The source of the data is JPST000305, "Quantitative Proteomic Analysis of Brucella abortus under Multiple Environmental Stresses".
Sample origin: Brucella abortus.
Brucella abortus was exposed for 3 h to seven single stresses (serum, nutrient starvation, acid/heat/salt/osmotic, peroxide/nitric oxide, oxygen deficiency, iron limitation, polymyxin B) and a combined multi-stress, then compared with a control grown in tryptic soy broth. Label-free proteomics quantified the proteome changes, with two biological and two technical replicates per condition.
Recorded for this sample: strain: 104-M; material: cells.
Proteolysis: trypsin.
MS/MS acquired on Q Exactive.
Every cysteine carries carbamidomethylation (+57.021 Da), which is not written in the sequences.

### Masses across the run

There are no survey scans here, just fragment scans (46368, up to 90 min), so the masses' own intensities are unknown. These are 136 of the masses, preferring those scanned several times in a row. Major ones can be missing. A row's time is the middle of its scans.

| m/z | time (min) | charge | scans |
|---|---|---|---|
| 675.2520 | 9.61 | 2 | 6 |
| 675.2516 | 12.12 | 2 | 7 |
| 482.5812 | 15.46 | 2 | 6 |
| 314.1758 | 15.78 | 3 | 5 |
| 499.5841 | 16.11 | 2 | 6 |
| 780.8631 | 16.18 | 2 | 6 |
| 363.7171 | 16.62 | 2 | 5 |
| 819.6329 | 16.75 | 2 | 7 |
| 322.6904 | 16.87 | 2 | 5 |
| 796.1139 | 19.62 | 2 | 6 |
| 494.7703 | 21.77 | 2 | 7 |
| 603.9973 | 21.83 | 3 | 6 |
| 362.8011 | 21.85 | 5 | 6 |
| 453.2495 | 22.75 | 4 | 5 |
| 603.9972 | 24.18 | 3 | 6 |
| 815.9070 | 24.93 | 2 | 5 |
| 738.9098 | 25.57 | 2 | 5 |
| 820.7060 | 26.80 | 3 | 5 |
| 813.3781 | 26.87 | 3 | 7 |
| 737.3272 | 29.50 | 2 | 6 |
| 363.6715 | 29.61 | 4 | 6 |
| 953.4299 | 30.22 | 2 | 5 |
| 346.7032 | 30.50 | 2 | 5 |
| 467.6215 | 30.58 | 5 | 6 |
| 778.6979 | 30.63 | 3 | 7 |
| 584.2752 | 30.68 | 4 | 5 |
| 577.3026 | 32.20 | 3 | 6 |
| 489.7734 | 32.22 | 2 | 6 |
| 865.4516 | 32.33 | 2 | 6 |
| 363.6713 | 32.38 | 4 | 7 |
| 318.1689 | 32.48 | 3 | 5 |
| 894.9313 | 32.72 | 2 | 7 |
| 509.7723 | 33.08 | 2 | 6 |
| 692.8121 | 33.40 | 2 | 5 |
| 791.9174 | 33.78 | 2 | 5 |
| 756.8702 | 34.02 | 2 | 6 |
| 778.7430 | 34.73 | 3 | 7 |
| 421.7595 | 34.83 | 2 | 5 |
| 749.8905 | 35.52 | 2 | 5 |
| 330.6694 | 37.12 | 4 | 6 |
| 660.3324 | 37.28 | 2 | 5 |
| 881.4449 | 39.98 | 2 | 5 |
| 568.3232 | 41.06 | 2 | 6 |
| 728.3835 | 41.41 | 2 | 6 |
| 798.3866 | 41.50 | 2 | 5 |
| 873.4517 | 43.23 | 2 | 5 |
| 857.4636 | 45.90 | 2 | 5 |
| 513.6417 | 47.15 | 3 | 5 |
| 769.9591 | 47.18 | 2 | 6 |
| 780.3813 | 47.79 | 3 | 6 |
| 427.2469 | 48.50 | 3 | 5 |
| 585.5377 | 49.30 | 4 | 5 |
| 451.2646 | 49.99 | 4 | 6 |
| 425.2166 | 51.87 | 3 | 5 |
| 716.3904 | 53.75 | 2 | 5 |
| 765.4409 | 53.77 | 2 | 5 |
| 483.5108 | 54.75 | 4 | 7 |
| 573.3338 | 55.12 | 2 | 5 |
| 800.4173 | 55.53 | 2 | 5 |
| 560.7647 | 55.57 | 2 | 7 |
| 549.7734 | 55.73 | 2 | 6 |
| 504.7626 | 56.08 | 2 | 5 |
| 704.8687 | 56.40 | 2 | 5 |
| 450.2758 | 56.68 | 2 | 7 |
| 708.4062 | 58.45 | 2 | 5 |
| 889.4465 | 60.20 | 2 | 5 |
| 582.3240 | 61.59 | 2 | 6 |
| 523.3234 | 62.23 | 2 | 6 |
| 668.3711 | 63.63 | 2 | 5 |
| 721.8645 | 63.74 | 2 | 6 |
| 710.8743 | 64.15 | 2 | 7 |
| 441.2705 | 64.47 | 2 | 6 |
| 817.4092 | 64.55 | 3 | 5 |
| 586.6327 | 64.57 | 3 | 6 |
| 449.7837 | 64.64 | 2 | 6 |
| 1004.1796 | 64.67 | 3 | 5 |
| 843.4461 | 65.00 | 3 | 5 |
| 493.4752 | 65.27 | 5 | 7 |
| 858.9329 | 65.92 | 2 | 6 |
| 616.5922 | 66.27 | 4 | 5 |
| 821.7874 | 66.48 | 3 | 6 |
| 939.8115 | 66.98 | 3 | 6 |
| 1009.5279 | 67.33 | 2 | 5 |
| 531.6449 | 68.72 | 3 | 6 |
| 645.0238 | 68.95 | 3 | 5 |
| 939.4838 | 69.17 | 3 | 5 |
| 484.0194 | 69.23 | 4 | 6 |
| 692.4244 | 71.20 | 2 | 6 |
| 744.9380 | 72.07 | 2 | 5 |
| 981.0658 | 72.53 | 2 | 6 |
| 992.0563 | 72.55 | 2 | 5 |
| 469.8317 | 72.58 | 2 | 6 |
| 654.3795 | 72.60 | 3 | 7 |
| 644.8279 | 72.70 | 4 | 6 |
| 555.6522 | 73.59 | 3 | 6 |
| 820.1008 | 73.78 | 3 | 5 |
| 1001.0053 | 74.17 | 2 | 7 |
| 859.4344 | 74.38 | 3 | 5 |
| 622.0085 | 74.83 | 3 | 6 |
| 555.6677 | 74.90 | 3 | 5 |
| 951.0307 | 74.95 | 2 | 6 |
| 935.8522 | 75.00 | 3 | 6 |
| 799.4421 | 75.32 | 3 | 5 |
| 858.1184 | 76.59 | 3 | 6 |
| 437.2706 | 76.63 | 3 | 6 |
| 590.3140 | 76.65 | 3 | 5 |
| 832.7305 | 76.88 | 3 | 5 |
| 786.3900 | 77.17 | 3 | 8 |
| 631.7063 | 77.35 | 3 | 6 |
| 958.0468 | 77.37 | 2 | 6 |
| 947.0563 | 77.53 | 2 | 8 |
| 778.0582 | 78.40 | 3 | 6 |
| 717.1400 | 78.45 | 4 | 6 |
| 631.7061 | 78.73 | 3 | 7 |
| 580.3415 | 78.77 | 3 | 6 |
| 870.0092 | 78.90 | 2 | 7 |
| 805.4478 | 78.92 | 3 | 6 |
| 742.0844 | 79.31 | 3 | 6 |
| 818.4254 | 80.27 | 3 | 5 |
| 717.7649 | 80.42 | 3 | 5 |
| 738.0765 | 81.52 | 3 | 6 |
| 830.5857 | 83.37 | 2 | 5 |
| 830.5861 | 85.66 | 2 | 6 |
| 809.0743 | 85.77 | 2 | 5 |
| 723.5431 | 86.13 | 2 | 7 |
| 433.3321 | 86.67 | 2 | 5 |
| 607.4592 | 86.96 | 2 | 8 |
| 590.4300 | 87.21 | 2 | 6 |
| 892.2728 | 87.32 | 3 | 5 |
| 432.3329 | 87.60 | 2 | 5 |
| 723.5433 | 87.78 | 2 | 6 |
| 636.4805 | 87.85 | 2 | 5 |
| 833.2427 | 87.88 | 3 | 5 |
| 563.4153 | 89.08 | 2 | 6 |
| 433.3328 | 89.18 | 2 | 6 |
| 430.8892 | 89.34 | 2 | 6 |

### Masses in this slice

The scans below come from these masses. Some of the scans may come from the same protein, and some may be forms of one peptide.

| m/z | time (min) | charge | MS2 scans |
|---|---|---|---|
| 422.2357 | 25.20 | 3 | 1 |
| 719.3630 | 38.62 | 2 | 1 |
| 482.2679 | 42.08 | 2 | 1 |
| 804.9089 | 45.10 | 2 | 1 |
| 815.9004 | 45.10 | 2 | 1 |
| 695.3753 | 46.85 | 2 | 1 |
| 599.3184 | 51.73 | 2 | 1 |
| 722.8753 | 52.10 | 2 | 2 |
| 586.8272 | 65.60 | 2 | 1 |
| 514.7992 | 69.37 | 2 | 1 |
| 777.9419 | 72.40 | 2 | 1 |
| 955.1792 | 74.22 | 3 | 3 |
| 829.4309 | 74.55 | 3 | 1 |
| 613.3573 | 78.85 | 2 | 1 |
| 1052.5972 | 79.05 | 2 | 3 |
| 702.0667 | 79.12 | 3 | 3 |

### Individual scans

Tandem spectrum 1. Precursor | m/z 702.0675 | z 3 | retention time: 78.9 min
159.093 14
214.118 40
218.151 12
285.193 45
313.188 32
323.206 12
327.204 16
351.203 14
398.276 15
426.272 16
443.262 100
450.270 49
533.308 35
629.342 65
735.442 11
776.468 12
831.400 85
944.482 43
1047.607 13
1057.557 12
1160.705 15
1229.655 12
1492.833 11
Possible identities:
1. VGGVLPGPVVTALISDWPQAK [firm, 99%]
Matched peaks: immonium W (159.093), b3 (214.118), y2 (218.151), a4 (285.193), b4 (313.188), int(GGVL) (327.204), int(PGPV) (351.203), a5 (398.276), b5 (426.272), y4 (443.262), int(PGPVV) (450.270), y5 (629.342), b9 (776.468), y7 (831.400), y8 (944.482), b13 (1160.705), y11 (1229.655)

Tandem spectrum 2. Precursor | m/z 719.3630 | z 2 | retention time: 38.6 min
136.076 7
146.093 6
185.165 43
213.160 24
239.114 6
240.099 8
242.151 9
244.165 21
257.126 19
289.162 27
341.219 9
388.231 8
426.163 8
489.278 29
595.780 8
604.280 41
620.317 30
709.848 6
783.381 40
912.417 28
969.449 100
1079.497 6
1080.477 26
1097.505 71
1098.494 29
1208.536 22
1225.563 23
Possible identities:
1. VLQQGEYMTVGGR [firm, 99%]
Matched peaks: immonium Y (136.076), a2 (185.165), b2 (213.160), int(LQ) (242.151), int(QQ) (257.126), y3 (289.162), b3 (341.219), y4 (388.231), y5 (489.278), y11-18^2 (604.280), y6 (620.317), y7 (783.381), y8 (912.417), y9 (969.449), y10-18 (1079.497), y10-17 (1080.477), y10 (1097.505), y11-17 (1208.536), y11 (1225.563)

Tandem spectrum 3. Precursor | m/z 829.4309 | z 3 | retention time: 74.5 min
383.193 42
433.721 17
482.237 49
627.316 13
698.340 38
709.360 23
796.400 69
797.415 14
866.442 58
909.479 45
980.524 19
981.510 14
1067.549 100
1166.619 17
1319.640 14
Possible identities:
1. QELGAGAAPAPVADAVSALSNLGYSR with an M+1 precursor [good, 90%]
Matched peaks: int(PVAD) (383.193), y4 (482.237), b7 (627.316), b8 (698.340), y6 (709.360), y7 (796.400), b10 (866.442), y8 (909.479), y9 (980.524), y10 (1067.549), y11 (1166.619), b15 (1319.640)

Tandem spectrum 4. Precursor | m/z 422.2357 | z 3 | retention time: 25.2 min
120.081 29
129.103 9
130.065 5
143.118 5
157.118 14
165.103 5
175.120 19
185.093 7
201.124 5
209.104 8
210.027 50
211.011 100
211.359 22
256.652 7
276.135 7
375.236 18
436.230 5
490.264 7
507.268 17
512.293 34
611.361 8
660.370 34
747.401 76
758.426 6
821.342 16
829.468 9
Possible identities:
1. HAVQAFVHTVR [firm, 99%]
Matched peaks: immonium F (120.081), y1 (175.120), b2 (209.104), y4^2 (256.652), y3 (375.236), b4 (436.230), b5 (507.268), y4 (512.293), y5 (611.361), y6 (758.426), y7 (829.468)

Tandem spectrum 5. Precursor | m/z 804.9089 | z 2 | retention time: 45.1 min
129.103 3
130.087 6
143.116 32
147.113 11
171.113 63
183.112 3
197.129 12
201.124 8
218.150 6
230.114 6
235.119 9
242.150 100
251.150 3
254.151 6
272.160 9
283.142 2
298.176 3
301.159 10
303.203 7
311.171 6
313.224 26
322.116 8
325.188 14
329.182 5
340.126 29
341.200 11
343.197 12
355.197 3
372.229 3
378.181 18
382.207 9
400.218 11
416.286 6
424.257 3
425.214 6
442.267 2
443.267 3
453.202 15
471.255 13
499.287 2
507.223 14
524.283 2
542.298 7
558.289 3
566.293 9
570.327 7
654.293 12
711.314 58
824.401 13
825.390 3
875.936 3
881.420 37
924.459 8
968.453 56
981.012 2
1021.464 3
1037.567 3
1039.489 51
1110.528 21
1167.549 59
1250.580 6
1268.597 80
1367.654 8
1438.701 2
Possible identities:
1. VAAVTGAASGIGFECAK [firm, 99%]
Matched peaks: y1-18 (129.103), y1-17 (130.087), a2 (143.116), y1 (147.113), b2 (171.113), y2-17 (201.124), y2 (218.150), int(TGA) (230.114), b3 (242.150), int(AVT-18) (254.151), int(AVT) (272.160), int(AVTG) (329.182), int(AAVT) (343.197), y3 (378.181), b5-18 (424.257), b5 (442.267), b6 (499.287), y4 (507.223), b7 (570.327), y5 (654.293), y6 (711.314), y7 (824.401), y8 (881.420), y9 (968.453), y10 (1039.489), y11 (1110.528), y12 (1167.549), y13-18 (1250.580), y13 (1268.597), y14 (1367.654), y15 (1438.701)
Probable second peptide in the scan: SDHIIPHFQNDAGHNAIEIGVK [z=3] - y3 (303.203), b3 (340.126), y4 (416.286), b5 (566.293)

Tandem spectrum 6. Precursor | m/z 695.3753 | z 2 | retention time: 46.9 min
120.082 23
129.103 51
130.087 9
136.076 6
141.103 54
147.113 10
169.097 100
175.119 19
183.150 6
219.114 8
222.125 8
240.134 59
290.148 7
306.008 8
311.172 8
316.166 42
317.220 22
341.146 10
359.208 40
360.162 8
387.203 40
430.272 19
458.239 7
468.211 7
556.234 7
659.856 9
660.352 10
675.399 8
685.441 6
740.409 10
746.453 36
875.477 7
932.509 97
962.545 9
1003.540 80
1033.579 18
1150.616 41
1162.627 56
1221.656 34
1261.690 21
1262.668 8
Possible identities:
1. APAFAGEASGTIGLK [firm, 99%]
Matched peaks: immonium F (120.082), y1-18 (129.103), y1-17 (130.087), a2 (141.103), y1 (147.113), b2 (169.097), int(AF) (219.114), b3-18 (222.125), b3 (240.134), int(AFA) (290.148), int(PAF) (316.166), y3 (317.220), a4 (359.208), b4 (387.203), b5 (458.239), y14^2 (659.856), y7 (675.399), y8 (746.453), y9 (875.477), y10 (932.509), y11 (1003.540), y12 (1150.616), y13 (1221.656)
Probable second peptide in the scan: KVEANYNILLGR [z=2] - y1 (175.119), y6 (685.441), y8 (962.545), y9 (1033.579), y10 (1162.627), y11 (1261.690)

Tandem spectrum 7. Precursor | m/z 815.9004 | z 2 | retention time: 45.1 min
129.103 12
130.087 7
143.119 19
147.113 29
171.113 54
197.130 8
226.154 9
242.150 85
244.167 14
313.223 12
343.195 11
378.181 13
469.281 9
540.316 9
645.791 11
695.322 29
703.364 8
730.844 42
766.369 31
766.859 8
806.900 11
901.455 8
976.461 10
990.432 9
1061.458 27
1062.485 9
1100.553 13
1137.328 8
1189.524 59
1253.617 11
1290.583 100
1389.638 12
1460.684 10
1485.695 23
Relative to scan 5, this peptide measures about 21.98 Da heavier. Recurring here: scan 5's b2, b3, y1 and y3. Shifted by that mass: that scan's y9 to 990.432, y10 to 1061.458, y12 to 1189.524, y13 to 1290.583, y14 to 1389.638.
Possible identities:
1. VAAVTGAASGIGFECAK plus a sodium ion in place of a proton (+21.982 Da), site not determined [good, 90%]
Matched peaks: y1-18 (129.103), y1-17 (130.087), a2 (143.119), y1 (147.113), b2 (171.113), b3 (242.150), int(AAVT) (343.195), y3 (378.181), y13^2 (645.791), y14^2 (695.322), y15^2 (730.844), y16^2 (766.369), p-18^2 (806.900), y9 (990.432), y10 (1061.458), y12 (1189.524), b14 (1253.617), y13 (1290.583), y14 (1389.638), y15 (1460.684)

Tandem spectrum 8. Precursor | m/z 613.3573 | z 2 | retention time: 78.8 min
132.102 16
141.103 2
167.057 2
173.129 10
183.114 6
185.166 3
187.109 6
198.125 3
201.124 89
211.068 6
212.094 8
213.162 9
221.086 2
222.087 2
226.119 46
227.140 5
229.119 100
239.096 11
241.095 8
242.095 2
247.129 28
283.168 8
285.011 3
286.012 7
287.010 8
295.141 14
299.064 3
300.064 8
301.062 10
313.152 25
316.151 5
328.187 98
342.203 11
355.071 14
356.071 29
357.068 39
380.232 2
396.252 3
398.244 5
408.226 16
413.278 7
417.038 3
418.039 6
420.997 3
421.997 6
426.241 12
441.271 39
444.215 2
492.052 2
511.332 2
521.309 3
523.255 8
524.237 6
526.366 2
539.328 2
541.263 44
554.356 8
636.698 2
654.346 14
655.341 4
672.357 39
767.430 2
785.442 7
Possible identities:
1. DLVILPQSLDL [good, 85%]
Matched peaks: y1 (132.102), int(LV-28) (185.166), int(PQ-28) (198.125), a2 (201.124), int(LV) (213.162), int(PQ) (226.119), b2 (229.119), y2 (247.129), int(PQS-18) (295.141), int(PQS) (313.152), int(SLD) (316.151), b3 (328.187), y3-18 (342.203), a4 (413.278), b4 (441.271), int(PQSLD) (541.263), b5 (554.356), y6-18 (654.346), y6 (672.357), y7-18 (767.430), y7 (785.442)

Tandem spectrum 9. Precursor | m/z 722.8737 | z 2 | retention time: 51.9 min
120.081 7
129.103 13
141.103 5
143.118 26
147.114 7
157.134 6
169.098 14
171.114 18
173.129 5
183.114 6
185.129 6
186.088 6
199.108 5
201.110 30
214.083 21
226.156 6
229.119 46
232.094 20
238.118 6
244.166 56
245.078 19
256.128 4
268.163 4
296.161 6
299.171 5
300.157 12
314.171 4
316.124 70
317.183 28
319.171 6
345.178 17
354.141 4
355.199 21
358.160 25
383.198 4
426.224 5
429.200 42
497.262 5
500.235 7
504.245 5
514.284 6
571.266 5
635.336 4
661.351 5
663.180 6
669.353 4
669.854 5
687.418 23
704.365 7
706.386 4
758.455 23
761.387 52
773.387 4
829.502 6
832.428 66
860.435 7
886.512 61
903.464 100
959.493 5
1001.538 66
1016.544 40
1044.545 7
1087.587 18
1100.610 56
Possible identities:
1. LDEALAAGSLMEPK [firm, 99%]
Matched peaks: y1-18 (129.103), y1 (147.114), int(AL-28) (157.134), int(AL) (185.129), y2-18 (226.156), b2 (229.119), y2 (244.166), int(DE) (245.078), int(EAL-18) (296.161), int(EAL) (314.171), y3-18 (355.199), b3 (358.160), b4 (429.200), y4 (504.245), y6 (704.365), y7 (761.387), y8 (832.428), y9 (903.464), y10 (1016.544), y11 (1087.587)

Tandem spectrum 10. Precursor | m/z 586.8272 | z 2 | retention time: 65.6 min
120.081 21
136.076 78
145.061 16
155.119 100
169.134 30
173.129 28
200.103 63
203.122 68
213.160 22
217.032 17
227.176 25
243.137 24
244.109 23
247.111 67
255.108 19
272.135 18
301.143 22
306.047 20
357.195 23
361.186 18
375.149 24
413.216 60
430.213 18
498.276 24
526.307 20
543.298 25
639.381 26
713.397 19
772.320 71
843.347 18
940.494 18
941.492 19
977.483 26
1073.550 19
Possible identities: not identified

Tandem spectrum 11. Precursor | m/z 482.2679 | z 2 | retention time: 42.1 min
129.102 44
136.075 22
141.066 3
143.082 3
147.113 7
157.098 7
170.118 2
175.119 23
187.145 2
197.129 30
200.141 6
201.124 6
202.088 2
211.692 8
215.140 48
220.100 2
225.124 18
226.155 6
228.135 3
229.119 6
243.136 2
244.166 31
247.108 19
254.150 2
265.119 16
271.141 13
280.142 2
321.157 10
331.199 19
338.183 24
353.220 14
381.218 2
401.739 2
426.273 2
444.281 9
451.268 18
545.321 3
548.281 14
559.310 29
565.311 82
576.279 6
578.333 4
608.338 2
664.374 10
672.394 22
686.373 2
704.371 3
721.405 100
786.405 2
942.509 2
Possible identities:
1. ELGVNIYR [firm, 99%]
Matched peaks: int(GV-28) (129.102), immonium Y (136.075), int(GV) (157.098), y1 (175.119), int(NI-28) (200.141), a2 (215.140), b2-18 (225.124), int(NI) (228.135), b2 (243.136), int(GVN) (271.141), y2-17 (321.157), y2 (338.183), b4-18 (381.218), y3 (451.268), y4-17 (548.281), y4 (565.311), b6-18 (608.338), y5 (664.374), y6-17 (704.371), y6 (721.405)
Probable second peptide in the scan: EYLDLSPK [z=2] - y1 (147.113), y2 (244.166), y3 (331.199), y4 (444.281), y5 (559.310), y6 (672.394)

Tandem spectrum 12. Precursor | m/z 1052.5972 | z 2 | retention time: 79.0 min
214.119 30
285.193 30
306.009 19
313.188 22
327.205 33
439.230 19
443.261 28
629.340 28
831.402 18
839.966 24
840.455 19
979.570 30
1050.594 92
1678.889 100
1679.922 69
The same neutral mass as scan 1, at another charge and at about the same time. Recurring here: scan 1's b3, b4, y4, y5 and y7.
Possible identities:
1. VGGVLPGPVVTALISDWPQAK [good, 90%]
Matched peaks: b3 (214.119), a4 (285.193), b4 (313.188), int(GGVL) (327.205), y4 (443.261), y5 (629.340), y7 (831.402), y16^2 (839.966), y16 (1678.889)

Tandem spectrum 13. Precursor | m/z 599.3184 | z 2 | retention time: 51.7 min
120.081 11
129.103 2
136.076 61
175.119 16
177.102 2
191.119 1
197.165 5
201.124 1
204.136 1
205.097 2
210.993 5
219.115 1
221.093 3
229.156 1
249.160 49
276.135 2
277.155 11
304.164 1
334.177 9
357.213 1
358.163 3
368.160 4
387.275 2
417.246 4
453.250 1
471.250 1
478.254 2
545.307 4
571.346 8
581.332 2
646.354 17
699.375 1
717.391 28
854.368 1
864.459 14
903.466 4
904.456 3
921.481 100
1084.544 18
Possible identities:
1. LYGFATQLER [firm, 99%]
Matched peaks: immonium F (120.081), immonium Y (136.076), y1 (175.119), int(GF-28) (177.102), int(FA-28) (191.119), int(GF) (205.097), int(FA) (219.115), int(YG) (221.093), a2 (249.160), int(GFA) (276.135), b2 (277.155), y2 (304.164), b3 (334.177), int(YGF) (368.160), y3 (417.246), y4 (545.307), y5 (646.354), y6-18 (699.375), y6 (717.391), y7 (864.459), y8-18 (903.466), y8-17 (904.456), y8 (921.481), y9 (1084.544)

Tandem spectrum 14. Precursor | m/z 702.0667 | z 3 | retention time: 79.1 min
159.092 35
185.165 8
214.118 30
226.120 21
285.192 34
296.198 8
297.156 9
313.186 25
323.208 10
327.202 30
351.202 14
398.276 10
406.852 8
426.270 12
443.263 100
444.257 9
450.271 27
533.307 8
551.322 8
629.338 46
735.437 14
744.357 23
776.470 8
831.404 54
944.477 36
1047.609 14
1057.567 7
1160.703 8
The same neutral mass as scan 12, at another charge and at about the same time. Shared peaks include scan 12's b3, b4, y4, y5 and y7.
Possible identities:
1. VGGVLPGPVVTALISDWPQAK [firm, 99%]
Matched peaks: immonium W (159.092), b3 (214.118), int(PQ) (226.120), a4 (285.192), int(PVV) (296.198), int(PQA) (297.156), b4 (313.186), int(GGVL) (327.202), int(PGPV) (351.202), a5 (398.276), b5 (426.270), y4 (443.263), int(PGPVV) (450.271), int(PGPVVT) (551.322), y5 (629.338), y6 (744.357), b9 (776.470), y7 (831.404), y8 (944.477), b12 (1047.609), y9 (1057.567), b13 (1160.703)

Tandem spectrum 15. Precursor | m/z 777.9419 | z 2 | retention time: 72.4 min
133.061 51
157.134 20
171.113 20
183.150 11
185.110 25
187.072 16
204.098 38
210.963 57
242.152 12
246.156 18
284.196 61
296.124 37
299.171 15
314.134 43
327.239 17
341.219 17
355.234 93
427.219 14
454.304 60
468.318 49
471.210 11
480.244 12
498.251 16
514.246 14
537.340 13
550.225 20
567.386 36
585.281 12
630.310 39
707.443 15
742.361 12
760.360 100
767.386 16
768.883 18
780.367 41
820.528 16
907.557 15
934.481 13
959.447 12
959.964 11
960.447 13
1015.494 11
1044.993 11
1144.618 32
Possible identities:
1. VALAVLGTLSPSELAN [firm, 99%]
Matched peaks: y1 (133.061), b2 (171.113), y2-17 (187.072), y2 (204.098), b3 (284.196), int(PSE-18) (296.124), y3-18 (299.171), int(PSE) (314.134), a4 (327.239), int(AVLG) (341.219), b4 (355.234), int(PSEL) (427.219), b5 (454.304), b6 (567.386), y6 (630.310), b8-18 (707.443), b9-18 (820.528), b10-18 (907.557)

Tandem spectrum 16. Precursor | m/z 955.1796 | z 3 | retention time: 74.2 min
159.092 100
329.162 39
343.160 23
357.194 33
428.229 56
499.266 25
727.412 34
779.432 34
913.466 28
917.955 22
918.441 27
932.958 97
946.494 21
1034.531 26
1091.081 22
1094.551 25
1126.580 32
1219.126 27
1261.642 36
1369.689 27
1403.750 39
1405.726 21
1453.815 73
Possible identities:
1. KTGDIIMTSSVAGVVPVIWEPIYTASK with an M+1 precursor [tentative, 60%]
Matched peaks: immonium W (159.092), y7 (779.432), b10 (1034.531), b21^2 (1091.081), y9 (1094.551), b13 (1261.642), y12 (1403.750)

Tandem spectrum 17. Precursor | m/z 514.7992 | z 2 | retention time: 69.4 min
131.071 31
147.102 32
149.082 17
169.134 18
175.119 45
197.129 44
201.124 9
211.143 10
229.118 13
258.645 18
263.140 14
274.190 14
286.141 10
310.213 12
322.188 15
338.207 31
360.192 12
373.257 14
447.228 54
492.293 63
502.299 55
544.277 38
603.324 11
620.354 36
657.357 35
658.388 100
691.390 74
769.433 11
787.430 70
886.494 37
Possible identities:
1. (-17.03)-QIIAQGLFR [firm, 99%]
Matched peaks: y1 (175.119), a2 (197.129), a3 (310.213), y2 (322.188), b3 (338.207), y4 (492.293), y5-17 (603.324), y5 (620.354), y6 (691.390)

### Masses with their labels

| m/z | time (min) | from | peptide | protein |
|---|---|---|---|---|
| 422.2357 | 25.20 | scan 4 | HAVQAFVHTVR | Ribitol dehydrogenase (Q576Y5) |
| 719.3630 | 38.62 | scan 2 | VLQQGEYMTVGGR | ntrC |
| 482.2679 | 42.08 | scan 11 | ELGVNIYR | ntrC |
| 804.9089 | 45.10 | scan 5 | VAAVTGAASGIGFECAK | Ribitol dehydrogenase (Q576Y5) |
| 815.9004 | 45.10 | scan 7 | VAAVTGAASGIGFECAK with a sodium ion in place of a proton (+21.982 Da); the site is not settled | Ribitol dehydrogenase (Q576Y5) |
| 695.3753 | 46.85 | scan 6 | APAFAGEASGTIGLK | ruvA |
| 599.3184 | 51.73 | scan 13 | LYGFATQLER | ruvA |
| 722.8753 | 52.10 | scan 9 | LDEALAAGSLMEPK | Ribitol dehydrogenase (Q576Y5) |
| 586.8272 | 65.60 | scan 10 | not assigned | - |
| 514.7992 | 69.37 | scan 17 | (-17.03)-QIIAQGLFR | ntrC |
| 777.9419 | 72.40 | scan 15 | VALAVLGTLSPSELAN | ruvA |
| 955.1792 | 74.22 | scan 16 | KTGDIIMTSSVAGVVPVIWEPIYTASK with an M+1 precursor (uncertain) | Ribitol dehydrogenase (Q576Y5), if the peptide is right |
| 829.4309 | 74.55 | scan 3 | QELGAGAAPAPVADAVSALSNLGYSR with an M+1 precursor | ruvA |
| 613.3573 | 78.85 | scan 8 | DLVILPQSLDL | Ribitol dehydrogenase (Q576Y5) |
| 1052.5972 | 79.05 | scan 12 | VGGVLPGPVVTALISDWPQAK | Ribitol dehydrogenase (Q576Y5) |
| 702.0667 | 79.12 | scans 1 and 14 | VGGVLPGPVVTALISDWPQAK | Ribitol dehydrogenase (Q576Y5) |

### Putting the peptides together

- Scans 1, 4, 5, 7, 8, 9, 12 and 14: 5 peptides of Ribitol dehydrogenase (BruAb2_0912, Q576Y5). These scans cover residues 9-25, 158-168, 178-212 and 232-242 of its 242 residues. Scan 16 may belong here too.
- Scans 2, 11 and 17: 3 peptides of DNA-binding transcriptional regulator NtrC (ntrC, Q57D21). These scans cover residues 259-271, 290-298 and 478-485 of its 491 residues.
- Scans 3, 6, 13 and 15: 4 peptides of Holliday junction branch migration complex subunit RuvA (ruvA, Q57BH7). These scans cover residues 60-69, 85-100 and 132-172 of its 205 residues.